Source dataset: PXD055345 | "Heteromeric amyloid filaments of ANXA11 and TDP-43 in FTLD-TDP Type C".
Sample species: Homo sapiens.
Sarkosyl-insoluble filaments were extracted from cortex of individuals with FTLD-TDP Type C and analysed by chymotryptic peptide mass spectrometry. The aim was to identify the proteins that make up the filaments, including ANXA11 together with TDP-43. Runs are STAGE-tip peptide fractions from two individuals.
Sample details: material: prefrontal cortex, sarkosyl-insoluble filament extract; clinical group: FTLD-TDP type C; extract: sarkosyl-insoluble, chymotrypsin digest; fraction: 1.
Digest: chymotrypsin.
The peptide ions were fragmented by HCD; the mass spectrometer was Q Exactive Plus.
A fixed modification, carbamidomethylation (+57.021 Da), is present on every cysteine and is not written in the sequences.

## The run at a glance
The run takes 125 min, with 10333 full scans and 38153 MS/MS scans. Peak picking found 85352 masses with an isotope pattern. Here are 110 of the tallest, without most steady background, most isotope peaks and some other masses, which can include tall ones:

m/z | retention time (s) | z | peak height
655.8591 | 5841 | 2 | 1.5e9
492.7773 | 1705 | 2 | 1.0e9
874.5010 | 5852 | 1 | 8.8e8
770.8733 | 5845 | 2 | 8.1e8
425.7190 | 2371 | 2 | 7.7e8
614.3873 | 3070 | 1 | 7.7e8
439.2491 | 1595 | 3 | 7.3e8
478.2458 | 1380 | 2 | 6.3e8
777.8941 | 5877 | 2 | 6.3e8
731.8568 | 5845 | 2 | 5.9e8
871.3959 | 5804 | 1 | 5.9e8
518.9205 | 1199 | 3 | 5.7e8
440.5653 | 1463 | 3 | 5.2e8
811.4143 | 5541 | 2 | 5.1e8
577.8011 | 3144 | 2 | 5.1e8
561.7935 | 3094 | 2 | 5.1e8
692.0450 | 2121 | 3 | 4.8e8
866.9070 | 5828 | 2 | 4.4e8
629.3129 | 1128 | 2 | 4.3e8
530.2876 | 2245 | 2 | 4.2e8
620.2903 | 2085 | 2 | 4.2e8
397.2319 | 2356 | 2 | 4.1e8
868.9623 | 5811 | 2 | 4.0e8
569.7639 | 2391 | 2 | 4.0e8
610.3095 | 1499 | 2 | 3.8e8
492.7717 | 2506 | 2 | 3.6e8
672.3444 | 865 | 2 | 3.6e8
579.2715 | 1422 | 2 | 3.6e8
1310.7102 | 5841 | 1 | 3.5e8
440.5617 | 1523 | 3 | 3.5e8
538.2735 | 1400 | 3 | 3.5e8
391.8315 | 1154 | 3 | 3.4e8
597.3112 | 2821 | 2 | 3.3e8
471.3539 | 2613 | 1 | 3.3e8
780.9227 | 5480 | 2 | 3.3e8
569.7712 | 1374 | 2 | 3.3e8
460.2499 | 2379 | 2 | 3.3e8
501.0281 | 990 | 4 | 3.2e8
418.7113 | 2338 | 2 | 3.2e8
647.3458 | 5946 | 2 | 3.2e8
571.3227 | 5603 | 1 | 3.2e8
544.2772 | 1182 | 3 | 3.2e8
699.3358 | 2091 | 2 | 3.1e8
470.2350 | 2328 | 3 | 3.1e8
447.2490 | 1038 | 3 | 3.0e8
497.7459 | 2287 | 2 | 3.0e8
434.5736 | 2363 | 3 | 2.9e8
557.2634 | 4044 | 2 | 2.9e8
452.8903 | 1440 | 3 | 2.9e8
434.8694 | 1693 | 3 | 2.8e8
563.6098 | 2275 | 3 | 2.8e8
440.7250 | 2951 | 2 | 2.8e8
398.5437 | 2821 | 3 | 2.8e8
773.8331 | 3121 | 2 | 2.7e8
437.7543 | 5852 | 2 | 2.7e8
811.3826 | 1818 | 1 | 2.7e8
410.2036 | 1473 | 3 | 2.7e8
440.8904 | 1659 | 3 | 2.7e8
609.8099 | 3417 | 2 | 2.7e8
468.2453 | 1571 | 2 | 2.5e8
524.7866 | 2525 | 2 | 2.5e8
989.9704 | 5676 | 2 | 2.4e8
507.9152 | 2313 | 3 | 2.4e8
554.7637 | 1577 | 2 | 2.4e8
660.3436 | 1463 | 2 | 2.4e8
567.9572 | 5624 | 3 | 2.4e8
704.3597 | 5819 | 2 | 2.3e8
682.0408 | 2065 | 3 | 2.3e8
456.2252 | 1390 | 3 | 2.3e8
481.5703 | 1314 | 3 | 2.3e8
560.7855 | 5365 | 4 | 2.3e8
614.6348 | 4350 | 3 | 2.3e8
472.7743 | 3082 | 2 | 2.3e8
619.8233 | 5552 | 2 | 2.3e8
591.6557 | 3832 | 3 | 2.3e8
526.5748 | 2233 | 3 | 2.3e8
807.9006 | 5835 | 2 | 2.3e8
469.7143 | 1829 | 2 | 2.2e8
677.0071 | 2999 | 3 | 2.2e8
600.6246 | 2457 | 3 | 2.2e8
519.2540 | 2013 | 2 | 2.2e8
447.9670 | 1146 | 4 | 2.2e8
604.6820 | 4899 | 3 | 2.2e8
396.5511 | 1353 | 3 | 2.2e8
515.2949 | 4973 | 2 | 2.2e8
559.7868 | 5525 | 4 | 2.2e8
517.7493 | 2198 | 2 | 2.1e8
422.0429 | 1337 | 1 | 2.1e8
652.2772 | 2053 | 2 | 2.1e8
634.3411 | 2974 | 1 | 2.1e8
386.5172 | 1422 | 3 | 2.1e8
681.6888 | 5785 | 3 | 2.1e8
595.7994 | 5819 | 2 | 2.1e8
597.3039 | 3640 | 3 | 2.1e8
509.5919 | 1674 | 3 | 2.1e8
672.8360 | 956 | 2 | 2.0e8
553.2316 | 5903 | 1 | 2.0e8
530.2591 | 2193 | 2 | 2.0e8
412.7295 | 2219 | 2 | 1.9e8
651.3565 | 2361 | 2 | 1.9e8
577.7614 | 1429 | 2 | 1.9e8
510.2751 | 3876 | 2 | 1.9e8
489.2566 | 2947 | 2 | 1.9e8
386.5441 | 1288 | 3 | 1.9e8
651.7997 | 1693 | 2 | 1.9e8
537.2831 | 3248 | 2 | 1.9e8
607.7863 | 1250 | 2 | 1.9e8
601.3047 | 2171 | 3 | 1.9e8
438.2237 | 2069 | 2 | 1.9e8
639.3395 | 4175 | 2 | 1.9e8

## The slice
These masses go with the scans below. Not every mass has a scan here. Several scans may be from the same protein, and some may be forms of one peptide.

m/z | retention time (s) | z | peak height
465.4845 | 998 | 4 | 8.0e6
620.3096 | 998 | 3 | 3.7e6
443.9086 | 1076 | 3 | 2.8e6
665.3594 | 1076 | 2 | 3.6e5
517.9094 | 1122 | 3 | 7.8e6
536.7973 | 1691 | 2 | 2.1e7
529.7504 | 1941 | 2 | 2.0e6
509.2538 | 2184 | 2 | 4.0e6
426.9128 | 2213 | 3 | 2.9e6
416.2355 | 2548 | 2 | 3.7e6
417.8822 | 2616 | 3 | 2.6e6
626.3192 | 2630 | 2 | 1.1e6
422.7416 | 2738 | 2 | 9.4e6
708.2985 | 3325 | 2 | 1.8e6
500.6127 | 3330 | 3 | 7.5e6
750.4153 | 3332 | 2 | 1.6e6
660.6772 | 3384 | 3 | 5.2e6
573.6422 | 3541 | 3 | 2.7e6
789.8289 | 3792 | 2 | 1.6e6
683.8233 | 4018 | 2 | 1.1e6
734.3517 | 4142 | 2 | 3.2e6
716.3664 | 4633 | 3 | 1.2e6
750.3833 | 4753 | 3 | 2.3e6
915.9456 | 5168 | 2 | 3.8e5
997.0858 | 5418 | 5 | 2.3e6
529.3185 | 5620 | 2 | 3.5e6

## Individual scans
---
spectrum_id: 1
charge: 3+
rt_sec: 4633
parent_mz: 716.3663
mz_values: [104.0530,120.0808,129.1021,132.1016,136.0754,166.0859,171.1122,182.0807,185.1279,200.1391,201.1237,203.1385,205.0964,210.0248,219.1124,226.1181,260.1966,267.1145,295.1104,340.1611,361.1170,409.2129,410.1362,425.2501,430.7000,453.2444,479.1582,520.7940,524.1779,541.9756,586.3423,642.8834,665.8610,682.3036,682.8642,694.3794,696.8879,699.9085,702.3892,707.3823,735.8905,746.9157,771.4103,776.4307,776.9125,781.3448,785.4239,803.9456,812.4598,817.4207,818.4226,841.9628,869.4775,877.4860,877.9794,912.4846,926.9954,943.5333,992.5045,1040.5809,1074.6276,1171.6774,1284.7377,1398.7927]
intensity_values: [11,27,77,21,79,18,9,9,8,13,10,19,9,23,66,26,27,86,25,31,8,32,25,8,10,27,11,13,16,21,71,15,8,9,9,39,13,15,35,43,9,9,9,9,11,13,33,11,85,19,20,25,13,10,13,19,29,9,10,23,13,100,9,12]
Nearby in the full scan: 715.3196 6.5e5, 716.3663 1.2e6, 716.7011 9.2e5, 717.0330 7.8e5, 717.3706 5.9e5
Ions assigned: 132.1016 (y_1), 260.1966 (y_2), 1074.6276 (y_11), 1171.6774 (y_12), 586.3423 (y_12^2+), 642.8834 (y_13^2+), 1398.7927 (y_14), 699.9085 (y_14^2+), 812.4598 (y_16^2+), 869.4775 (y_17^2+), 926.9954 (y_18^2+), 295.1104 (b_2), 410.1362 (b_3), 524.1779 (b_4), 803.9456 (y_16-NH3^2+), 267.1145 (a_2), 185.1279 (int(AI)), 226.1181 (int(PQ)), 340.1611 (int(NPQ)), 361.1170 (int(MDN)), 453.2444 (int(PQNL)), 104.0530 (Imm-M), 136.0754 (Imm-Y)
Proposed peptide: YMDNPQNLPSGSSRVGAIKL
Match probability: 99%
Also possible: none in contention
From: Pleckstrin homology domain-containing family A member 1 (PLEKHA1, Q9HB21)

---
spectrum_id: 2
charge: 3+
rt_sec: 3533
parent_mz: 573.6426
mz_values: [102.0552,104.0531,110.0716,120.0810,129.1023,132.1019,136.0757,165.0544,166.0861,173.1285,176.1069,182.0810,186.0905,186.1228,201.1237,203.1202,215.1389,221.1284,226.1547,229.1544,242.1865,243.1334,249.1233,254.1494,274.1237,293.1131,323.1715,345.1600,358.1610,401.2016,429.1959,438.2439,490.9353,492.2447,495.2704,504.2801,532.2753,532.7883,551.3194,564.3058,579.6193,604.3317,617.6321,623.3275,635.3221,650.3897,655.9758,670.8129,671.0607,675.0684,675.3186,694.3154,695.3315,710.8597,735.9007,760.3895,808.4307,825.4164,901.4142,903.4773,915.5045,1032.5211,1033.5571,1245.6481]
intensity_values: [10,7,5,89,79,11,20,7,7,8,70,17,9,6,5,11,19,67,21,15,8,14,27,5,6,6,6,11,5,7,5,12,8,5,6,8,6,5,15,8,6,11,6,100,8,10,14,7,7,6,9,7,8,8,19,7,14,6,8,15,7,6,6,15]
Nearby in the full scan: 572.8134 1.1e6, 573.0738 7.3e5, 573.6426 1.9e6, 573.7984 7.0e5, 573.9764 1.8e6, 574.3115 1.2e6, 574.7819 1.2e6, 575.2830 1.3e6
Ions assigned: 182.0810 (y_1), 551.3194 (y_5), 650.3897 (y_6), 1245.6481 (y_12), 623.3275 (y_12^2+), 735.9007 (y_14^2+), 490.9353 (y_14^3+), 249.1233 (b_2), 221.1284 (a_2), 323.1715 (int(PPQ)), 120.0810 (Imm-F), 136.0757 (Imm-Y)
Proposed peptide: FTPKPPQDSAVIKAGY
Match probability: 90%
Also possible: none in contention
From: Pleckstrin homology domain-containing family A member 1 (PLEKHA1, Q9HB21)
Likely interfering peptide: IEDAIGESAKL [z=2] - 132.1019 (y_1), 243.1334 (b_2), 358.1610 (b_3), 429.1959 (b_4), 604.3317 (y_6), 903.4773 (y_9), 1032.5211 (y_10)

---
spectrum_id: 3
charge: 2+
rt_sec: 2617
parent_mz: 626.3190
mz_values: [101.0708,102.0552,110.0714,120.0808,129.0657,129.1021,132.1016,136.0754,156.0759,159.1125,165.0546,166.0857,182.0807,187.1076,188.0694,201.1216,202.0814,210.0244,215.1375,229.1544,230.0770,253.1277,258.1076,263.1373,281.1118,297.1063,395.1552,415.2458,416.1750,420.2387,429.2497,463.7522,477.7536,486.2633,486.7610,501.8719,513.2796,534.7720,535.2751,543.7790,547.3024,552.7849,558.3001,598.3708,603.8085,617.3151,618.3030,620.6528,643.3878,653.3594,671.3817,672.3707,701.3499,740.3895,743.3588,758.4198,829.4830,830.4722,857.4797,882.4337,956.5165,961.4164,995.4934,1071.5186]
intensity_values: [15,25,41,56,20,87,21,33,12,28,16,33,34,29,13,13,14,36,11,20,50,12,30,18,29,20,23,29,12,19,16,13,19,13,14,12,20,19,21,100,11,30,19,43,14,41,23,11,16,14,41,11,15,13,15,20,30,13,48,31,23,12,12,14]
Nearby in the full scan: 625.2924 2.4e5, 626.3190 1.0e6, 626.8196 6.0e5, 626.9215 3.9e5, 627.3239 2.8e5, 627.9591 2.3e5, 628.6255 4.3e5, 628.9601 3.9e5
Ions assigned: 166.0857 (y_1), 281.1118 (y_2), 395.1552 (y_3), 558.3001 (b_5), 671.3817 (b_6), 758.4198 (b_7), 857.4797 (b_8), 429.2497 (b_8^2+), 486.2633 (b_9^2+), 543.7790 (b_10^2+), 552.7849 (y_10-H2O^2+), 420.2387 (b_8-H2O^2+), 477.7536 (b_9-NH3^2+), 534.7720 (b_10-H2O^2+), 102.0552 (a_1), 643.3878 (a_6), 829.4830 (a_8), 617.3151 (p-H2O^2+), 416.1750 (int(SVND)), 120.0808 (Imm-F), 486.7610 (b_9^2+ iso1), 535.2751 (b_10-H2O^2+ iso1)
Proposed peptide: EGRSKISVNDF
Match probability: 99%
Also possible: none in contention
From: Dihydrolipoyllysine-residue acetyltransferase component of pyruvate dehydrogenase complex, mitochondrial (DLAT, P10515)

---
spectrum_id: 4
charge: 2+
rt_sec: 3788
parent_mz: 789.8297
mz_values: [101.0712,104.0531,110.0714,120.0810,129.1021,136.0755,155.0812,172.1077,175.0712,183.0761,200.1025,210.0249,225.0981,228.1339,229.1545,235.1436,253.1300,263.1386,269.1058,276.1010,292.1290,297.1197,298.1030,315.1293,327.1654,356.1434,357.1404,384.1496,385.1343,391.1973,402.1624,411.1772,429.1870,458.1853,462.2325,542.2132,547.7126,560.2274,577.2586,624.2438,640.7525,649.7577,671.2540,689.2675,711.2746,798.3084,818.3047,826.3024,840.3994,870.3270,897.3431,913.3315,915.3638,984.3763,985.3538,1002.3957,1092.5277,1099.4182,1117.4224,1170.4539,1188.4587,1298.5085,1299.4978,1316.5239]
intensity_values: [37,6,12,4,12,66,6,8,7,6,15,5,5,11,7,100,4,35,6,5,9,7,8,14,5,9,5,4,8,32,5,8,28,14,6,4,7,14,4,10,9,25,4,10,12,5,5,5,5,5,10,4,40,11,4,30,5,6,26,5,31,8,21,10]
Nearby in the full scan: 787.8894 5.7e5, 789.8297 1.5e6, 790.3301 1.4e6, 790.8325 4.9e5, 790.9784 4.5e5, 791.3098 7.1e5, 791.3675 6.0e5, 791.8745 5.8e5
Ions assigned: 292.1290 (y_2), 429.1870 (y_3), 560.2274 (y_4), 689.2675 (y_5), 818.3047 (y_6), 915.3638 (y_7), 458.1853 (y_7^2+), 1002.3957 (y_8), 1117.4224 (y_9), 1188.4587 (y_10), 1316.5239 (y_11), 263.1386 (b_2), 391.1973 (b_3), 462.2325 (b_4), 577.2586 (b_5), 411.1772 (y_3-H2O), 542.2132 (y_4-H2O), 671.2540 (y_5-H2O), 984.3763 (y_8-H2O), 1099.4182 (y_9-H2O), 1170.4539 (y_10-H2O), 1298.5085 (y_11-H2O), 1299.4978 (y_11-NH3), 649.7577 (y_11-H2O^2+), 235.1436 (a_2), 172.1077 (int(QA-CO)), 200.1025 (int(QA)), 225.0981 (int(HS)), 228.1339 (int(VQ)), 269.1058 (int(MH)), 315.1293 (int(QAD)), 356.1434 (int(PEE)), 402.1624 (int(QADS)), 624.2438 (int(PEEMH)), 711.2746 (int(PEEMHS)), 101.0712 (Imm-Q), 104.0531 (Imm-M), 110.0714 (Imm-H), 136.0755 (Imm-Y)
Proposed peptide: YVQADSPEEMHSW
Match probability: 99%
Also possible: none in contention
From: Pleckstrin homology domain-containing family A member 1 (PLEKHA1, Q9HB21)

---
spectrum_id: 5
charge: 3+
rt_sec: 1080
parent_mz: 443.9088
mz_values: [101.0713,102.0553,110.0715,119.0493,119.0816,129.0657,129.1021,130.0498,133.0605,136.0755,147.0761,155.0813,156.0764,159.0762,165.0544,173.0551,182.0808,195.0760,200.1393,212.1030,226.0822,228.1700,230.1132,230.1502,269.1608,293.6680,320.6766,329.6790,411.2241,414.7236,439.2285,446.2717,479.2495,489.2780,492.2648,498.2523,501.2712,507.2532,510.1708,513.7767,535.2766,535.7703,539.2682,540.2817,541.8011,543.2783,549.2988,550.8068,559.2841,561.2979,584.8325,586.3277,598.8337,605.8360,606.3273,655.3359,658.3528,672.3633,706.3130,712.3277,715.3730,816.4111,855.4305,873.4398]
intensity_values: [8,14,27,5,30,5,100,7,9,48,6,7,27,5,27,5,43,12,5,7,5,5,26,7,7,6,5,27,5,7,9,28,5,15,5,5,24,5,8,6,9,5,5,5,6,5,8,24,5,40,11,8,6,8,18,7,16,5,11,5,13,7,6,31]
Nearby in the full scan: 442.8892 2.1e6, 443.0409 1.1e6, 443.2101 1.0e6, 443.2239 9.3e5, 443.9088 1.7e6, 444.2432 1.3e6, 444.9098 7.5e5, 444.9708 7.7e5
Ions assigned: 446.2717 (y_4), 561.2979 (y_5), 658.3528 (y_6), 329.6790 (y_6^2+), 715.3730 (y_7), 816.4111 (y_8), 873.4398 (y_9), 501.2712 (y_10^2+), 550.8068 (y_11^2+), 230.1132 (b_2), 672.3633 (b_7), 605.8360 (b_12^2+), 102.0553 (y_1-H2O), 320.6766 (y_6-H2O^2+), 855.4305 (y_9-H2O), 492.2648 (y_10-H2O^2+), 541.8011 (y_11-H2O^2+), 606.3273 (y_12-NH3^2+), 212.1030 (b_2-H2O), 655.3359 (b_7-NH3), 540.2817 (b_11-H2O^2+), 101.0713 (Imm-Q)
Proposed peptide: TQVKGTGPDGRIT
Match probability: 99%
Also possible: none in contention
From: Dihydrolipoyllysine-residue acetyltransferase component of pyruvate dehydrogenase complex, mitochondrial (DLAT, P10515)

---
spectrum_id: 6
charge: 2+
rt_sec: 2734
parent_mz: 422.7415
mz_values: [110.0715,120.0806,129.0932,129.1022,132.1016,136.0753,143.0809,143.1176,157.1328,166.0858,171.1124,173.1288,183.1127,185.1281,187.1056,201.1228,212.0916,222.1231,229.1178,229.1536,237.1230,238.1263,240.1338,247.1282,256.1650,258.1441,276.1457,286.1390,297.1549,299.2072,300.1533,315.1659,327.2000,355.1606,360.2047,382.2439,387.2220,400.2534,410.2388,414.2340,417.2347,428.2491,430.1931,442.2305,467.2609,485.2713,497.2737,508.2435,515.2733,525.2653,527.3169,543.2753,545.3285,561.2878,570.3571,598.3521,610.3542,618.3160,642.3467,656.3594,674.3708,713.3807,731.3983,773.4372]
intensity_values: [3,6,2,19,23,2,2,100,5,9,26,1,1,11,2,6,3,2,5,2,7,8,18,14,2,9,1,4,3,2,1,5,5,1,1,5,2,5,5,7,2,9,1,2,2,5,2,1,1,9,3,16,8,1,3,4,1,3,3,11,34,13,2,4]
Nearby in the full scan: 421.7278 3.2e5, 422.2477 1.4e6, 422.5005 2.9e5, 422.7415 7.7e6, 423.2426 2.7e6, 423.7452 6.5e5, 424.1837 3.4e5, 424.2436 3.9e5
Ions assigned: 132.1016 (y_1), 247.1282 (y_2), 417.2347 (y_4), 545.3285 (y_5), 674.3708 (y_6), 773.4372 (y_7), 387.2220 (y_7^2+), 171.1124 (b_2), 300.1533 (b_3), 428.2491 (b_4), 485.2713 (b_5), 598.3521 (b_6), 713.3807 (b_7), 229.1178 (y_2-H2O), 527.3169 (y_5-H2O), 656.3594 (y_6-H2O), 410.2388 (b_4-H2O), 467.2609 (b_5-H2O), 143.1176 (a_2), 400.2534 (a_4), 570.3571 (a_6), 240.1338 (int(EK-H2O)), 258.1441 (int(EK)), 286.1390 (int(GID)), 297.1549 (int(EKG-H2O)), 299.2072 (int(KGI)), 315.1659 (int(EKG)), 414.2340 (int(VEKG))
Proposed peptide: AVEKGIDL
Match probability: 99%
Also possible: none in contention
From: Dihydrolipoyllysine-residue acetyltransferase component of pyruvate dehydrogenase complex, mitochondrial (DLAT, P10515)

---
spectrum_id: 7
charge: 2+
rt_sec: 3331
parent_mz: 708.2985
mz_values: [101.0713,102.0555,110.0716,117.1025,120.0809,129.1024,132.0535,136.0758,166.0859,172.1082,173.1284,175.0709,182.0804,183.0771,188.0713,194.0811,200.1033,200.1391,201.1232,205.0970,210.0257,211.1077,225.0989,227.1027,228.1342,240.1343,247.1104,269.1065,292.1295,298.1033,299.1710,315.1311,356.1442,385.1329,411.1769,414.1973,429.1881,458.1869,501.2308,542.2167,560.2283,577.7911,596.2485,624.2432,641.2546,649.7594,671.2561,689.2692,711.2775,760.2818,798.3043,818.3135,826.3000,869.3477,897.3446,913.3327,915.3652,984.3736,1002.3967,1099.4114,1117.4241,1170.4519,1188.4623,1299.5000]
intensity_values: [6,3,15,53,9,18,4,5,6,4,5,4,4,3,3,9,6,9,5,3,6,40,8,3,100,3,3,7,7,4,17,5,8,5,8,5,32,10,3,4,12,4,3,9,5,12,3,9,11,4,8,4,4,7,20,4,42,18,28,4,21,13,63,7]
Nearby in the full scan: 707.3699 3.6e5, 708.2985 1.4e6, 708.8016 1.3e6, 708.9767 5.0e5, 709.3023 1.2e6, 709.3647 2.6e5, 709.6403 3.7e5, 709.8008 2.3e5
Against scan 4, this peptide measures about 163.06 Da lighter. Recurring here: scan 4's y_4, y_5, y_6, y_7, y_7^2+, y_8, y_9 and y_10. Moved by the same mass: that scan's b_3 to 228.1342 (b_2 here), b_4 to 299.1710 (b_3 here), b_5 to 414.1973 (b_4 here).
Ions assigned: 205.0970 (y_1), 292.1295 (y_2), 429.1881 (y_3), 560.2283 (y_4), 689.2692 (y_5), 818.3135 (y_6), 915.3652 (y_7), 458.1869 (y_7^2+), 1002.3967 (y_8), 1117.4241 (y_9), 1188.4623 (y_10), 228.1342 (b_2), 299.1710 (b_3), 414.1973 (b_4), 501.2308 (b_5), 411.1769 (y_3-H2O), 542.2167 (y_4-H2O), 671.2561 (y_5-H2O), 1099.4114 (y_9-H2O), 1170.4519 (y_10-H2O), 1299.5000 (y_11-NH3), 649.7594 (y_11-H2O^2+), 211.1077 (b_2-NH3), 200.1391 (a_2), 172.1082 (int(QA-CO)), 200.1033 (int(QA)), 225.0989 (int(HS)), 227.1027 (int(PE)), 269.1065 (int(MH)), 315.1311 (int(QAD)), 356.1442 (int(PEE)), 624.2432 (int(PEEMH)), 711.2775 (int(PEEMHS)), 101.0713 (Imm-Q), 102.0555 (Imm-E), 110.0716 (Imm-H)
Proposed peptide: VQADSPEEMHSW
Match probability: 99%
Also possible: none in contention
From: Pleckstrin homology domain-containing family A member 1 (PLEKHA1, Q9HB21)

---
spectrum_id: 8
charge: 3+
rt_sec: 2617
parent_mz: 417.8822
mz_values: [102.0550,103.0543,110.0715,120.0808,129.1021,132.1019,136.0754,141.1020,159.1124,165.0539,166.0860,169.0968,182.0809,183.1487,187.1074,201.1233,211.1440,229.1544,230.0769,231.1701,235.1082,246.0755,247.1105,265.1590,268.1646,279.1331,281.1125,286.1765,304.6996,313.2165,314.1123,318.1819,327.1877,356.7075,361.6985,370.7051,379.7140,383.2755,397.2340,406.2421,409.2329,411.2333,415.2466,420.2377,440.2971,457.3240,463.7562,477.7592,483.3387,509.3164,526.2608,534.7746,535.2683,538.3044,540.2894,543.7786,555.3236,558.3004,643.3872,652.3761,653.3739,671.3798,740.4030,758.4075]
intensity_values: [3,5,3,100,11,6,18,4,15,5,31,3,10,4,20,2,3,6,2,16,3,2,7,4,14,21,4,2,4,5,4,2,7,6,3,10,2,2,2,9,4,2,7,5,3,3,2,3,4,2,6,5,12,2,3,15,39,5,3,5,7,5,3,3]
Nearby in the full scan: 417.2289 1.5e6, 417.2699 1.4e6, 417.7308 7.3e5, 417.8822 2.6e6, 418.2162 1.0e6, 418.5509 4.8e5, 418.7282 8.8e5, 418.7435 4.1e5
The same neutral mass as scan 3, in a different charge state and at about the same time. The peaks in common include that scan's b_5, b_6, b_7, b_10^2+, y_1 and y_2.
Ions assigned: 166.0860 (y_1), 281.1125 (y_2), 558.3004 (b_5), 671.3798 (b_6), 758.4075 (b_7), 379.7140 (b_7^2+), 543.7786 (b_10^2+), 540.2894 (b_5-H2O), 653.3739 (b_6-H2O), 327.1877 (b_6-H2O^2+), 740.4030 (b_7-H2O), 370.7051 (b_7-H2O^2+), 420.2377 (b_8-H2O^2+), 477.7592 (b_9-NH3^2+), 534.7746 (b_10-H2O^2+), 535.2683 (b_10-NH3^2+), 102.0550 (a_1), 643.3872 (a_6), 159.1124 (int(SV-CO)), 169.0968 (int(SV-H2O)), 187.1074 (int(SV)), 201.1233 (int(IS)), 230.0769 (int(ND)), 120.0808 (Imm-F)
Proposed peptide: EGRSKISVNDF
Match probability: 99%
Also possible: none in contention
From: Dihydrolipoyllysine-residue acetyltransferase component of pyruvate dehydrogenase complex, mitochondrial (DLAT, P10515)

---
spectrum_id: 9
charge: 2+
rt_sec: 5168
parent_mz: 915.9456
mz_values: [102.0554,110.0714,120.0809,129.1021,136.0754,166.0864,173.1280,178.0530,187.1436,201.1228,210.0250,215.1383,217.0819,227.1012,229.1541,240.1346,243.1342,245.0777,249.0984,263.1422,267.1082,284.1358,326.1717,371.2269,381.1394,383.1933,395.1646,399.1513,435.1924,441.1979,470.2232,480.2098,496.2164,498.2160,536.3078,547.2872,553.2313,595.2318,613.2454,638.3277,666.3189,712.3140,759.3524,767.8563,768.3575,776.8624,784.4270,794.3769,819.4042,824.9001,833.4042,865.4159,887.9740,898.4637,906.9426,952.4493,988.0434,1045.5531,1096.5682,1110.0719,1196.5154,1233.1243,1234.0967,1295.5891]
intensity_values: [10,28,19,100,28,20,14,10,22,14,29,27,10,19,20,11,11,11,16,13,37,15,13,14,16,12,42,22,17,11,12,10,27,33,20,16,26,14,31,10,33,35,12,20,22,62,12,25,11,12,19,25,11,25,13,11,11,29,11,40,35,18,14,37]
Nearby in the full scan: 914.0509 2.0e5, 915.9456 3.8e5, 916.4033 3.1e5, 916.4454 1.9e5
Ions assigned: 166.0864 (y_1), 536.3078 (y_4), 267.1082 (b_2), 395.1646 (b_3), 496.2164 (b_4), 553.2313 (b_5), 666.3189 (b_6), 794.3769 (b_7), 865.4159 (b_8), 952.4493 (b_9), 1196.5154 (b_11), 1295.5891 (b_12), 776.8624 (b_14^2+), 833.4042 (b_15^2+), 249.0984 (b_2-H2O), 767.8563 (b_14-H2O^2+), 768.3575 (b_14-NH3^2+), 824.9001 (b_15-NH3^2+), 102.0554 (a_1), 638.3277 (a_6), 906.9426 (p-H2O^2+), 215.1383 (int(EI-CO)), 217.0819 (int(SE)), 243.1342 (int(EI)), 245.0777 (int(ED)), 371.2269 (int(KEI)), 110.0714 (Imm-H), 120.0809 (Imm-F)
Proposed peptide: [Acetyl]-SHQTGIQASEDVKEIF
Match probability: 99%
Also possible: none in contention
From: Twinfilin-1 (TWF1, Q12792)

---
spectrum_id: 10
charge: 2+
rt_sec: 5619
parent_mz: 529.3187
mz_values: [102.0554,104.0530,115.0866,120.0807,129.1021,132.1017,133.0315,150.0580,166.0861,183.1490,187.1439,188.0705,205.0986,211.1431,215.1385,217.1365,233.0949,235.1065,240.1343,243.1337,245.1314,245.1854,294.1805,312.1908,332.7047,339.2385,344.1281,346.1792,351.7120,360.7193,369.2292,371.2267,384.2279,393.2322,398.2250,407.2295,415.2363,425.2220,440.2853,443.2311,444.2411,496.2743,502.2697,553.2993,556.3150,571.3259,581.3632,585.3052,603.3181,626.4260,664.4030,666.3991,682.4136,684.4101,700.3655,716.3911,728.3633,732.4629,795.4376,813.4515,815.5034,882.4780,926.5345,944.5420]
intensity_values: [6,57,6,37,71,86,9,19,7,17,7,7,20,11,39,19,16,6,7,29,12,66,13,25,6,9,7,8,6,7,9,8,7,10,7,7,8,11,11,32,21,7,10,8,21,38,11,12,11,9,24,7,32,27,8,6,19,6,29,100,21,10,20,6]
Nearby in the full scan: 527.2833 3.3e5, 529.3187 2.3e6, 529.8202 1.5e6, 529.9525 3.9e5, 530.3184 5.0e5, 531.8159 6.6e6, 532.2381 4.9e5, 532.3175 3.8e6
Ions assigned: 132.1017 (y_1), 245.1854 (y_2), 815.5034 (y_7), 944.5420 (y_8), 243.1337 (b_2), 371.2267 (b_3), 581.3632 (b_5), 682.4136 (b_6), 813.4515 (b_7), 407.2295 (b_7^2+), 926.5345 (b_8), 664.4030 (b_6-H2O), 332.7047 (b_6-H2O^2+), 795.4376 (b_7-H2O), 398.2250 (b_7-H2O^2+), 215.1385 (a_2), 183.1490 (int(PI-CO)), 205.0986 (int(TM-CO)), 211.1431 (int(PI)), 217.1365 (int(ML-CO)), 233.0949 (int(TM)), 245.1314 (int(ML)), 294.1805 (int(PIT-H2O)), 312.1908 (int(PIT)), 339.2385 (int(KPI)), 346.1792 (int(ITM)), 440.2853 (int(KPIT)), 443.2311 (int(PITM)), 556.3150 (int(PITML)), 102.0554 (Imm-E), 104.0530 (Imm-M)
Proposed peptide: LEKPITMLL
Match probability: 99%
Also possible: none in contention
From: Dihydrolipoyllysine-residue acetyltransferase component of pyruvate dehydrogenase complex, mitochondrial (DLAT, P10515)

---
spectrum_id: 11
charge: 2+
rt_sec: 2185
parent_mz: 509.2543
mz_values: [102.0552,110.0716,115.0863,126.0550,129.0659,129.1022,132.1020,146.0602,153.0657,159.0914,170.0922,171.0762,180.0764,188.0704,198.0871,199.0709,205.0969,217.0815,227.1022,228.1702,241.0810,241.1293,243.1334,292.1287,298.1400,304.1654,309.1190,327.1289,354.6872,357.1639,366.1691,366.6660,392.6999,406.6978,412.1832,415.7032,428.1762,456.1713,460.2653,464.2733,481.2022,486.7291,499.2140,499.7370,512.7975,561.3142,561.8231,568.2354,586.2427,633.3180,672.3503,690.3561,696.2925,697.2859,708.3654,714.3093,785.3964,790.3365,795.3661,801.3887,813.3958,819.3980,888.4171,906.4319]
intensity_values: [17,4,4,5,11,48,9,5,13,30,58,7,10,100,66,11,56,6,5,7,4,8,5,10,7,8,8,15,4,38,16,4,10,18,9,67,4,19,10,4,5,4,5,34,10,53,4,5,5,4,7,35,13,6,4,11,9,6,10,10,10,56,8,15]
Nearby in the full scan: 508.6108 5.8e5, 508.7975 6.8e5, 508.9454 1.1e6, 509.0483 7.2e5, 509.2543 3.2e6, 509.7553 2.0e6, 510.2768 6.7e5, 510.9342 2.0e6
Ions assigned: 205.0969 (y_1), 292.1287 (y_2), 790.3365 (y_7), 228.1702 (b_2), 708.3654 (b_7-H2O), 354.6872 (b_7-H2O^2+), 102.0552 (Imm-E), 159.0914 (Imm-W)
Proposed peptide: KVPEANSSW
Match probability: 90%
Also possible: none in contention
From: Dihydrolipoyllysine-residue acetyltransferase component of pyruvate dehydrogenase complex, mitochondrial (DLAT, P10515)

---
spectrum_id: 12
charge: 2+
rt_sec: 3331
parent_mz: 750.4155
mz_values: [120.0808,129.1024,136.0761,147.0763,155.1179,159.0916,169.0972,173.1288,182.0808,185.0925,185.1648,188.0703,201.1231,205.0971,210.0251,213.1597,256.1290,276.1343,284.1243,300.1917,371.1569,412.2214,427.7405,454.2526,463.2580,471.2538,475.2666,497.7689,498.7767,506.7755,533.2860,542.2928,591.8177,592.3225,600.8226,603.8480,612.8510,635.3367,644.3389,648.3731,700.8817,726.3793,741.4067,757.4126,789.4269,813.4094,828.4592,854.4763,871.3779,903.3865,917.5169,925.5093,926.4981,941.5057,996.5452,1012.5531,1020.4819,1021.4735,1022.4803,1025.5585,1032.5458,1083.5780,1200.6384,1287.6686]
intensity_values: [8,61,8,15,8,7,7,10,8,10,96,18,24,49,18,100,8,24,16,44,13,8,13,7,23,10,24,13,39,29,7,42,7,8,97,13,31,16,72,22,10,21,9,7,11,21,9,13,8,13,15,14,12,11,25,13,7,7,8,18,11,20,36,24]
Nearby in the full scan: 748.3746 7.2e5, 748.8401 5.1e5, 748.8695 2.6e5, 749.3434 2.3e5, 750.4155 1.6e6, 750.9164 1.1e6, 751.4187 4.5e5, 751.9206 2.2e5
Ions assigned: 205.0971 (y_1), 276.1343 (y_2), 475.2666 (y_4), 789.4269 (y_7), 917.5169 (y_8), 1032.5458 (y_9), 1200.6384 (y_11), 600.8226 (y_11^2+), 1287.6686 (y_12), 644.3389 (y_12^2+), 700.8817 (y_13^2+), 213.1597 (b_2), 300.1917 (b_3), 926.4981 (b_9), 1025.5585 (b_10), 612.8510 (b_12^2+), 648.3731 (b_13^2+), 591.8177 (y_11-H2O^2+), 635.3367 (y_12-H2O^2+), 603.8480 (b_12-H2O^2+), 185.1648 (a_2), 741.4067 (p-H2O^2+), 169.0972 (int(PA)), 173.1288 (int(LS-CO)), 185.0925 (int(SP)), 201.1231 (int(LS)), 256.1290 (int(SPA)), 284.1243 (int(PAD)), 371.1569 (int(SPAD)), 412.2214 (int(PADK)), 159.0916 (Imm-W), 592.3225 (y_11-H2O^2+ iso1)
Proposed peptide: VLSPADKTNVKAAW
Match probability: 99%
Also possible: none in contention
From: Hemoglobin subunit alpha (HBA1, P69905) (or a close relative)

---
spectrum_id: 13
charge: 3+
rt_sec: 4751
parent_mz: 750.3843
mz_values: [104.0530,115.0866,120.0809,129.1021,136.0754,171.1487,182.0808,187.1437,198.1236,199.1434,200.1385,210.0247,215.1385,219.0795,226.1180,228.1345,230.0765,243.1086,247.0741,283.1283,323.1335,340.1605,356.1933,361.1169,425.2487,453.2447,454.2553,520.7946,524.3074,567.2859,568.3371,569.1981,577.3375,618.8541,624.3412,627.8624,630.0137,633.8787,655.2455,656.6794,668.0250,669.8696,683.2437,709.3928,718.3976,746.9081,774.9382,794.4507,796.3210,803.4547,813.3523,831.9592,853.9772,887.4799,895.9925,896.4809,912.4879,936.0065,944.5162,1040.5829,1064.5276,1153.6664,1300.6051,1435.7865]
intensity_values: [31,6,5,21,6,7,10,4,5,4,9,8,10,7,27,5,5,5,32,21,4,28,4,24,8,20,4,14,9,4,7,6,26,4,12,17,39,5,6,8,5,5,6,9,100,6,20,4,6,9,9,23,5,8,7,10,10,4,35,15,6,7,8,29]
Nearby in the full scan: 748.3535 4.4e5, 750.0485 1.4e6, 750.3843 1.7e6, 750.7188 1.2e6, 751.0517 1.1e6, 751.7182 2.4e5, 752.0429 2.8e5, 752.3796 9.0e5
Ions assigned: 182.0808 (y_1), 283.1283 (y_2), 524.3074 (y_4), 669.8696 (y_13^2+), 1435.7865 (y_14), 718.3976 (y_14^2+), 774.9382 (y_15^2+), 831.9592 (y_16^2+), 895.9925 (y_17^2+), 944.5162 (y_18^2+), 630.0137 (y_18^3+), 668.0250 (y_19^3+), 247.0741 (b_2), 361.1169 (b_3), 813.3523 (b_7), 709.3928 (y_14-H2O^2+), 887.4799 (y_17-NH3^2+), 936.0065 (y_18-NH3^2+), 569.1981 (b_5-NH3), 683.2437 (b_6-NH3), 796.3210 (b_7-NH3), 219.0795 (a_2), 187.1437 (int(LT-CO)), 198.1236 (int(PQ-CO)), 200.1385 (int(NL-CO)), 215.1385 (int(LT)), 226.1180 (int(PQ)), 228.1345 (int(NL)), 230.0765 (int(DN)), 243.1086 (int(QN)), 340.1605 (int(NPQ)), 356.1933 (int(QNL)), 453.2447 (int(PQNL)), 104.0530 (Imm-M), 136.0754 (Imm-Y)
Proposed peptide: MDNPQNLPSGSSRVGAIKLTY with an M+1 precursor
Match probability: 99%
Also possible: none in contention
From: Pleckstrin homology domain-containing family A member 1 (PLEKHA1, Q9HB21)

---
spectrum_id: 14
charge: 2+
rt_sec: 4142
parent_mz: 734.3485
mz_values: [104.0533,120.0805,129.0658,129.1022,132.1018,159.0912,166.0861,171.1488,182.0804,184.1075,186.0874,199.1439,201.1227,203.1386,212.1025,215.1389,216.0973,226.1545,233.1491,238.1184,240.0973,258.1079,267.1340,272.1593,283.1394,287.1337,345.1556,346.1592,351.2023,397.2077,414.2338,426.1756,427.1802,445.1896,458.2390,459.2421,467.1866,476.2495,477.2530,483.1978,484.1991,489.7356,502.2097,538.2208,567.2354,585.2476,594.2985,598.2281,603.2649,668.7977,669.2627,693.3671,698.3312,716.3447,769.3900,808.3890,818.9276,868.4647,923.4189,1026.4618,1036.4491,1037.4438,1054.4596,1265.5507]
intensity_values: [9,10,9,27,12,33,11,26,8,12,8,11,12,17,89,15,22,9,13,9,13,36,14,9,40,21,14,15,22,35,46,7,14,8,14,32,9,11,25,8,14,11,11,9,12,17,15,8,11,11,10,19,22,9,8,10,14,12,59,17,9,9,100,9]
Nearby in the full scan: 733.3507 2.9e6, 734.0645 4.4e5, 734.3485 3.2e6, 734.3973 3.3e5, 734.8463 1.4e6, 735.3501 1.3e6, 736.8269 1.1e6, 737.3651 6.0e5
Ions assigned: 132.1018 (y_1), 203.1386 (y_2), 414.2338 (y_4), 216.0973 (b_2), 287.1337 (b_3), 594.2985 (b_6), 693.3671 (b_7), 808.3890 (b_8), 923.4189 (b_9), 1054.4596 (b_10), 1265.5507 (b_12), 668.7977 (b_13^2+), 397.2077 (y_4-NH3), 1036.4491 (b_10-H2O), 1026.4618 (a_10), 283.1394 (int(PNA)), 467.1866 (int(HVDD)), 104.0533 (Imm-M), 1037.4438 (b_10-H2O iso1)
Proposed peptide: TNAVAHVDDMPNAL
Match probability: 99%
Also possible: none in contention
From: Hemoglobin subunit alpha (HBA1, P69905) (or a close relative)

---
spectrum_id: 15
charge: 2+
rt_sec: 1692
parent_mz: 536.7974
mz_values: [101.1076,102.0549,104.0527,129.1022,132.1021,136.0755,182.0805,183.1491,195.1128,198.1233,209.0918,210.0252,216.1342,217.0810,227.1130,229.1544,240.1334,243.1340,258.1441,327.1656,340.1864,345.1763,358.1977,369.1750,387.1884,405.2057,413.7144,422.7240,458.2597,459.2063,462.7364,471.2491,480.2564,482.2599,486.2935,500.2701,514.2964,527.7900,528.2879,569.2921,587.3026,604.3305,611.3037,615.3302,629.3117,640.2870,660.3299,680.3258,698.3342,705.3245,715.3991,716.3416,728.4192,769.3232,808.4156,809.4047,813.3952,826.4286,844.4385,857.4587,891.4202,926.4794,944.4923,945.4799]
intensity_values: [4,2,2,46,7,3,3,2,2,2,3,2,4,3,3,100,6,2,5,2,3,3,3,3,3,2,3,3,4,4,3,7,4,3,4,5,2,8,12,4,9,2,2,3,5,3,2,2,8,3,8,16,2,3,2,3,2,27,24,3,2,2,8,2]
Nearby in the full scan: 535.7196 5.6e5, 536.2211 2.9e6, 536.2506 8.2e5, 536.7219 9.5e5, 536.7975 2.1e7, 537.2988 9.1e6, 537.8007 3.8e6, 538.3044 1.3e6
Ions assigned: 132.1021 (y_1), 229.1544 (y_2), 358.1977 (y_3), 486.2935 (y_4), 615.3302 (y_5), 728.4192 (y_6), 857.4587 (y_7), 944.4923 (y_8), 216.1342 (b_2), 345.1763 (b_3), 458.2597 (b_4), 587.3026 (b_5), 715.3991 (b_6), 844.4385 (b_7), 422.7240 (b_7^2+), 471.2491 (b_8^2+), 340.1864 (y_3-H2O), 926.4794 (y_8-H2O), 198.1233 (b_2-H2O), 327.1656 (b_3-H2O), 569.2921 (b_5-H2O), 826.4286 (b_7-H2O), 413.7144 (b_7-H2O^2+), 462.7364 (b_8-NH3^2+), 101.1076 (a_1), 527.7900 (p-H2O^2+), 528.2879 (p-NH3^2+), 217.0810 (int(SE)), 240.1334 (int(EK-H2O)), 243.1340 (int(EL)), 258.1441 (int(EK)), 369.1750 (int(EKE-H2O)), 387.1884 (int(EKE)), 459.2063 (int(SELE)), 500.2701 (int(ELEK)), 102.0549 (Imm-E)
Proposed peptide: KSELEKEPL
Match probability: 99%
Also possible: none in contention
From: Pleckstrin homology domain-containing family A member 1 (PLEKHA1, Q9HB21)

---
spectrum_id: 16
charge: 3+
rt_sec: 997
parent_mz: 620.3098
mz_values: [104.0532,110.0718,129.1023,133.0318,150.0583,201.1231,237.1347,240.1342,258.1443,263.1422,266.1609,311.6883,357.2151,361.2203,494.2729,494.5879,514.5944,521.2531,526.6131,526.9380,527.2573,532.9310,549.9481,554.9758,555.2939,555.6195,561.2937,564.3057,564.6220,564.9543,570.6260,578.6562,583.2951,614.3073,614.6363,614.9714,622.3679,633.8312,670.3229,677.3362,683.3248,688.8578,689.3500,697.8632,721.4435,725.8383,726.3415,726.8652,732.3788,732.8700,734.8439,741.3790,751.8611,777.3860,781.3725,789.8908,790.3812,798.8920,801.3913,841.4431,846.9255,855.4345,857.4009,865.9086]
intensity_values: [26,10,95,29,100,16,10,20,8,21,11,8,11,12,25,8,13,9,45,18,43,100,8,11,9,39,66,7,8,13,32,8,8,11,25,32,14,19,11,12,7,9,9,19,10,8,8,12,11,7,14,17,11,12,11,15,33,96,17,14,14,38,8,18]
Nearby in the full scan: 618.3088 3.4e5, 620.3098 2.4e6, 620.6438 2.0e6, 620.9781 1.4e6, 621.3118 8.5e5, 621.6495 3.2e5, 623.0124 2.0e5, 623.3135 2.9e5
Ions assigned: 150.0583 (y_1), 263.1422 (y_2), 683.3248 (y_11^2+), 751.8611 (y_12^2+), 801.3913 (y_13^2+), 865.9086 (y_14^2+), 258.1443 (b_2), 357.2151 (b_3), 494.2729 (b_4), 622.3679 (b_5), 311.6883 (b_5^2+), 721.4435 (b_6), 361.2203 (b_6^2+), 633.8312 (b_10^2+), 697.8632 (b_11^2+), 741.3790 (b_12^2+), 798.8920 (b_13^2+), 855.4345 (b_14^2+), 857.4009 (y_14-NH3^2+), 240.1342 (b_2-H2O), 688.8578 (b_11-H2O^2+), 689.3500 (b_11-NH3^2+), 732.3788 (b_12-H2O^2+), 732.8700 (b_12-NH3^2+), 789.8908 (b_13-H2O^2+), 790.3812 (b_13-NH3^2+), 846.9255 (b_14-NH3^2+), 614.3073 (p-H2O^3+), 614.6363 (p-NH3^3+), 237.1347 (int(VH)), 266.1609 (int(HK)), 104.0532 (Imm-M), 110.0718 (Imm-H), 614.9714 (p-NH3^3+ iso1)
Proposed peptide: KEVHKVQECKQSDIM
Match probability: 99%
Also possible: none in contention
From: Pleckstrin homology domain-containing family A member 1 (PLEKHA1, Q9HB21)

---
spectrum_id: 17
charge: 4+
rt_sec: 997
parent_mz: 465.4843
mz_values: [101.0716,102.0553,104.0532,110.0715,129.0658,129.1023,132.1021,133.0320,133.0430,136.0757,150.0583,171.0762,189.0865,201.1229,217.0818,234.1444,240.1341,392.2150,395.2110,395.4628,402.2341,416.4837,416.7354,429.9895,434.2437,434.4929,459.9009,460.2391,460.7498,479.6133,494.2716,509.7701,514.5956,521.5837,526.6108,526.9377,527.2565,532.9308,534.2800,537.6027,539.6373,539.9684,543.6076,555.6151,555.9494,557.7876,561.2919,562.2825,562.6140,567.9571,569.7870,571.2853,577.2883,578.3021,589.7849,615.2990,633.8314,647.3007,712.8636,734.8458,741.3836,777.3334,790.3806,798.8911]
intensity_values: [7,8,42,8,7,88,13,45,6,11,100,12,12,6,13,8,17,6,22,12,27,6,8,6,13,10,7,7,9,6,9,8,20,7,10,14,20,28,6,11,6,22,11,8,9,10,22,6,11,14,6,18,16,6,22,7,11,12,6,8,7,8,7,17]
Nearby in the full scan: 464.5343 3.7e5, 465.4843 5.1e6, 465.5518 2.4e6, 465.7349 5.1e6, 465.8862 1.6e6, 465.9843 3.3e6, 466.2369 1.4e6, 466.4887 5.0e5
The same neutral mass as scan 16, in a different charge state and at about the same time. The peaks in common include that scan's b_4, b_10^2+, b_12^2+, b_13^2+ and y_1.
Ions assigned: 150.0583 (y_1), 494.2716 (b_4), 569.7870 (b_9^2+), 633.8314 (b_10^2+), 741.3836 (b_12^2+), 798.8911 (b_13^2+), 532.9308 (b_13^3+), 240.1341 (b_2-H2O), 416.7354 (b_7-NH3^2+), 790.3806 (b_13-NH3^2+), 101.0716 (Imm-Q), 102.0553 (Imm-E), 104.0532 (Imm-M), 110.0715 (Imm-H), 133.0430 (Imm-C(cam))
Proposed peptide: KEVHKVQECKQSDIM
Match probability: 90%
Also possible: none in contention
From: Pleckstrin homology domain-containing family A member 1 (PLEKHA1, Q9HB21)

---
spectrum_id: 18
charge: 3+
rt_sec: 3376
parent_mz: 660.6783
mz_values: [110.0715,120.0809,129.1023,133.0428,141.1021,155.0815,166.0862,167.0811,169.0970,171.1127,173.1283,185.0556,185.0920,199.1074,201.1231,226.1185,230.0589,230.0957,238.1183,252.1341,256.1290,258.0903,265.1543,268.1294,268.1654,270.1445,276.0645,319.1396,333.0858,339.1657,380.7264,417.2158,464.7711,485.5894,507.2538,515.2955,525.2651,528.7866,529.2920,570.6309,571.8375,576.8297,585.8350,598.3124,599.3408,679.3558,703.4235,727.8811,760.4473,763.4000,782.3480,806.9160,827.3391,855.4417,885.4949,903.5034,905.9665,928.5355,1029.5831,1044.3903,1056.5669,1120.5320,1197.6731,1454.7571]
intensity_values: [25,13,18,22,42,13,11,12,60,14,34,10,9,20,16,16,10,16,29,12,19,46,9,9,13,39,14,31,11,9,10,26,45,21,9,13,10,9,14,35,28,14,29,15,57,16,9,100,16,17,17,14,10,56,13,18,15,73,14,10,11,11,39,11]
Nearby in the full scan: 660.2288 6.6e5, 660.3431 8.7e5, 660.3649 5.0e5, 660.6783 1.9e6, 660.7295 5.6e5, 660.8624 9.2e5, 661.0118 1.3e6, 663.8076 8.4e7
Ions assigned: 166.0862 (y_1), 265.1543 (y_2), 703.4235 (y_6), 760.4473 (y_7), 380.7264 (y_7^2+), 928.5355 (y_9), 464.7711 (y_9^2+), 1029.5831 (y_10), 515.2955 (y_10^2+), 1197.6731 (y_12), 599.3408 (y_12^2+), 679.3558 (y_13^2+), 1454.7571 (y_14), 727.8811 (y_14^2+), 763.4000 (y_15^2+), 806.9160 (y_16^2+), 855.4417 (y_17^2+), 570.6309 (y_17^3+), 905.9665 (y_18^2+), 169.0970 (b_2), 270.1445 (b_3), 525.2651 (b_6), 782.3480 (b_8), 252.1341 (b_3-H2O), 507.2538 (b_6-H2O), 141.1021 (a_2), 155.0815 (int(GP)), 167.0811 (int(PS-H2O)), 171.1127 (int(PT-CO)), 185.0920 (int(PS)), 199.1074 (int(PT)), 226.1185 (int(PAG)), 230.0957 (int(PC-CO)), 238.1183 (int(PSA-H2O)), 256.1290 (int(PSA)), 258.0903 (int(PC)), 120.0809 (Imm-F), 133.0428 (Imm-C(cam))
Proposed peptide: APTPSAPCPATPAGPKGRVF with an M+1 precursor
Match probability: 99%
Also possible: none in contention
From: Dihydrolipoyllysine-residue acetyltransferase component of pyruvate dehydrogenase complex, mitochondrial (DLAT, P10515)

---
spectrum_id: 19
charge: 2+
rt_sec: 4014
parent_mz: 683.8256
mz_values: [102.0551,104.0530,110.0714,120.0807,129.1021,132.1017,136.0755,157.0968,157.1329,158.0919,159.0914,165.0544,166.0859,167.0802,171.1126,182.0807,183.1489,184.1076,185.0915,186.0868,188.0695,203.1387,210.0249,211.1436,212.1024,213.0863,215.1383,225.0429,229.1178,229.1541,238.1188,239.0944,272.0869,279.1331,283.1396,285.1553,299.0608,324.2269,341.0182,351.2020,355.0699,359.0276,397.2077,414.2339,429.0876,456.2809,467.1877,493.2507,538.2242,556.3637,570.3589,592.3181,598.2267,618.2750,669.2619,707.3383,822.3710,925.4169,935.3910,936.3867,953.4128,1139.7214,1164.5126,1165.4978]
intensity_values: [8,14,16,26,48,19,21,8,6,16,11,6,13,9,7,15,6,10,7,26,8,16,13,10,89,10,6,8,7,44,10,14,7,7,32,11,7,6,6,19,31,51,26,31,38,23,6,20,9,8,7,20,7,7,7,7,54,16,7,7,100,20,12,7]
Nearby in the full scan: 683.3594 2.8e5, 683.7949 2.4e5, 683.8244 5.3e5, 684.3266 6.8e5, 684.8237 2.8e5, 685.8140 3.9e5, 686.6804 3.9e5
Relative to scan 14, the neutral mass is about 101.05 Da lighter. Recurring here: scan 14's y_1, y_2 and y_4. Moved by the same mass: scan 14's b_3 to 186.0868 (b_2 here), b_6 to 493.2507 (b_5 here), b_7 to 592.3181 (b_6 here), b_9 to 822.3710 (b_8 here), b_10 to 953.4128 (b_9 here).
Ions assigned: 132.1017 (y_1), 203.1387 (y_2), 414.2339 (y_4), 186.0868 (b_2), 285.1553 (b_3), 493.2507 (b_5), 592.3181 (b_6), 822.3710 (b_8), 953.4128 (b_9), 1164.5126 (b_11), 618.2750 (b_12^2+), 397.2077 (y_4-NH3), 936.3867 (b_9-NH3), 158.0919 (a_2), 925.4169 (a_9), 283.1396 (int(PNA)), 467.1877 (int(HVDD)), 104.0530 (Imm-M), 110.0714 (Imm-H)
Proposed peptide: NAVAHVDDMPNAL
Match probability: 99%
Also possible: none in contention
From: Hemoglobin subunit alpha (HBA1, P69905) (or a close relative)

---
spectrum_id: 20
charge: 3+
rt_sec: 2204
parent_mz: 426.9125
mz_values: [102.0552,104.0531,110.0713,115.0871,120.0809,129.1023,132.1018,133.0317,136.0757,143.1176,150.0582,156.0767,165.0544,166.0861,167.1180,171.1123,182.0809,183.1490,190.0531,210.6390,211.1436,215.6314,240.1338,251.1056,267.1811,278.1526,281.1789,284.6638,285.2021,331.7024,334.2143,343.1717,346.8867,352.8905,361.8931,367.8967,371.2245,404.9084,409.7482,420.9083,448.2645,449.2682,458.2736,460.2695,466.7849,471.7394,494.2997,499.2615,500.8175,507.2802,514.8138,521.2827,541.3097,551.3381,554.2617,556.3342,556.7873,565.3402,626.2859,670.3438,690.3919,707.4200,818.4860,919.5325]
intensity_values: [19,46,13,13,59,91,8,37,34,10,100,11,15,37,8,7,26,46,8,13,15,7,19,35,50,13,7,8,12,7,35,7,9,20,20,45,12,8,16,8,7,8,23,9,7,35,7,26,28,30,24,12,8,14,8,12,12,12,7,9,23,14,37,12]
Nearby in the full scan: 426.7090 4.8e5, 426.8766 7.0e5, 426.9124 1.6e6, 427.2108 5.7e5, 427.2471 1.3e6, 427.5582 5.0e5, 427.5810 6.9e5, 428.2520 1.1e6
Ions assigned: 150.0582 (y_1), 251.1056 (y_2), 285.2021 (b_2), 448.2645 (b_3), 281.1789 (b_4^2+), 690.3919 (b_5), 818.4860 (b_6), 409.7482 (b_6^2+), 458.2736 (b_7^2+), 514.8138 (b_8^2+), 565.3402 (b_9^2+), 215.6314 (b_3-H2O^2+), 449.2682 (b_7-H2O^2+), 556.3342 (b_9-H2O^2+), 420.9083 (p-H2O^3+), 102.0552 (Imm-E), 104.0531 (Imm-M), 136.0757 (Imm-Y)
Proposed peptide: RKYLEKPITM
Match probability: 99%
Also possible: none in contention
From: Dihydrolipoyllysine-residue acetyltransferase component of pyruvate dehydrogenase complex, mitochondrial (DLAT, P10515)

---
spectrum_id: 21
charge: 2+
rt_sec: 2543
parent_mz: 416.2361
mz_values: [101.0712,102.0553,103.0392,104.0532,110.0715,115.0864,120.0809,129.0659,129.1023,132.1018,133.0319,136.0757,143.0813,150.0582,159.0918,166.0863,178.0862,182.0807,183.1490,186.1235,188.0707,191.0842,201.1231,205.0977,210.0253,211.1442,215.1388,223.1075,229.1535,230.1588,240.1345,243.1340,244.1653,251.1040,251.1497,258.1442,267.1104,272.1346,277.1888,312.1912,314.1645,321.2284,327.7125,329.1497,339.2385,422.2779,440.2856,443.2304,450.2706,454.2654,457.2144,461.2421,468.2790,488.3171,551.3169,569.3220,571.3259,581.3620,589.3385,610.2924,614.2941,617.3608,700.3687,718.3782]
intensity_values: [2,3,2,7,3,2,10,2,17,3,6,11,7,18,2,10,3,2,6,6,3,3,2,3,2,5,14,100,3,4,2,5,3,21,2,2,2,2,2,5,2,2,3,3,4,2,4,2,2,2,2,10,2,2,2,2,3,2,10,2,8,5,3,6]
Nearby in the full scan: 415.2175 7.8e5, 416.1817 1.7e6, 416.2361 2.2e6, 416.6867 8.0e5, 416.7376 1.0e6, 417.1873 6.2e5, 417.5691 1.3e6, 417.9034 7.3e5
Against scan 10, this peptide measures about 226.17 Da lighter. Recurring here: that scan's b_2 and b_5. Moved by the same mass: scan 10's y_7 to 589.3385 (y_5 here), y_8 to 718.3782 (y_6 here).
Ions assigned: 150.0582 (y_1), 251.1040 (y_2), 461.2421 (y_4), 589.3385 (y_5), 718.3782 (y_6), 243.1340 (b_2), 468.2790 (b_4), 581.3620 (b_5), 443.2304 (y_4-H2O), 571.3259 (y_5-H2O), 700.3687 (y_6-H2O), 450.2706 (b_4-H2O), 215.1388 (a_2), 440.2856 (a_4), 312.1912 (int(PIT)), 339.2385 (int(KPI)), 102.0553 (Imm-E), 104.0532 (Imm-M)
Proposed peptide: LEKPITM
Match probability: 99%
Also possible: none in contention
From: Dihydrolipoyllysine-residue acetyltransferase component of pyruvate dehydrogenase complex, mitochondrial (DLAT, P10515)

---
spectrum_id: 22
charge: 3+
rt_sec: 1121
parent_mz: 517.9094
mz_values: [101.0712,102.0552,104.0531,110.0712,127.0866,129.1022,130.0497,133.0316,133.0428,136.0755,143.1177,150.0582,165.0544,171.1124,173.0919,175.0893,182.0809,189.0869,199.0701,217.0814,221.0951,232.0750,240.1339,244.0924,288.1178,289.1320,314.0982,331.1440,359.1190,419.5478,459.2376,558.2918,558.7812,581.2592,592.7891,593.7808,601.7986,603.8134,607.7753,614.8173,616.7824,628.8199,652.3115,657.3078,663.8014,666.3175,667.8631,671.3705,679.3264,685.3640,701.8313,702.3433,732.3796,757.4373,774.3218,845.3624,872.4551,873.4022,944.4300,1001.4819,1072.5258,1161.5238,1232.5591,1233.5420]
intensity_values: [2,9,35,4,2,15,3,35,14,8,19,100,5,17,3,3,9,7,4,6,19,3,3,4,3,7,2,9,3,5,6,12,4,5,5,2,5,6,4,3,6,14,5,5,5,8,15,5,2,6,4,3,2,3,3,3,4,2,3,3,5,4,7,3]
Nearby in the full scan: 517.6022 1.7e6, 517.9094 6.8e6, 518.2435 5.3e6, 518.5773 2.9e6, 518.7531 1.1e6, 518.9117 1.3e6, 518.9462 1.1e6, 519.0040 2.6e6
Ions assigned: none
Proposed peptide: unassigned

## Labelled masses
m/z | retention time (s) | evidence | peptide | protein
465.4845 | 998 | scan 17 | KEVHKVQECKQSDIM | PLEKHA1
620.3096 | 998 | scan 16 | KEVHKVQECKQSDIM | PLEKHA1
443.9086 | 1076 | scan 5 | TQVKGTGPDGRIT | DLAT
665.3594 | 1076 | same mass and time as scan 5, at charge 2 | TQVKGTGPDGRIT | DLAT
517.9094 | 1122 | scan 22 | no label | -
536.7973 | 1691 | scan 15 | KSELEKEPL | PLEKHA1
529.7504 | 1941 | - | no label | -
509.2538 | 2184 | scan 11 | KVPEANSSW | DLAT
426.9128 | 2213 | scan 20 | RKYLEKPITM | DLAT
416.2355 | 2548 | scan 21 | LEKPITM | DLAT
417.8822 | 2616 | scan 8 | EGRSKISVNDF | DLAT
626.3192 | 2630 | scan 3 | EGRSKISVNDF | DLAT
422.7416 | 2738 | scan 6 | AVEKGIDL | DLAT
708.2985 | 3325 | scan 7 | VQADSPEEMHSW | PLEKHA1
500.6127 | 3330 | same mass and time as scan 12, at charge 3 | VLSPADKTNVKAAW | HBA1 (or a close relative)
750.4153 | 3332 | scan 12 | VLSPADKTNVKAAW | HBA1 (or a close relative)
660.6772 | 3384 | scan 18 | APTPSAPCPATPAGPKGRVF with an M+1 precursor | DLAT
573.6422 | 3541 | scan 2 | FTPKPPQDSAVIKAGY | PLEKHA1
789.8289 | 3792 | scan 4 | YVQADSPEEMHSW | PLEKHA1
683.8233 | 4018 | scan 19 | NAVAHVDDMPNAL | HBA1 (or a close relative)
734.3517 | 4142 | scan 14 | TNAVAHVDDMPNAL | HBA1 (or a close relative)
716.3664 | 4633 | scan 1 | YMDNPQNLPSGSSRVGAIKL | PLEKHA1
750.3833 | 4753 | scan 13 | MDNPQNLPSGSSRVGAIKLTY with an M+1 precursor | PLEKHA1
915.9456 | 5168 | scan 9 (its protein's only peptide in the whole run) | [Acetyl]-SHQTGIQASEDVKEIF | TWF1 (rests on one peptide)
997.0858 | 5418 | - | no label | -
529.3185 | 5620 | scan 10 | LEKPITMLL | DLAT

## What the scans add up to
- Scans 1, 2, 4, 7, 13, 15, 16 and 17: 7 peptides of Pleckstrin homology domain-containing family A member 1 (PLEKHA1, Q9HB21). These scans cover residues 42-63, 182-197, 224-232, 238-252 and 268-280 of its 404 residues.
- Scans 3, 5, 6, 8, 10, 11, 18, 20 and 21: 8 peptides of Dihydrolipoyllysine-residue acetyltransferase component of pyruvate dehydrogenase complex, mitochondrial (DLAT, P10515). These scans cover residues 337-356, 365-385, 469-479, 490-498 and 636-647 of its 647 residues.
- Scans 12, 14 and 19: 3 peptides of Hemoglobin subunit alpha (HBA1, P69905). These scans cover residues 2-15 and 68-81 of its 142 residues.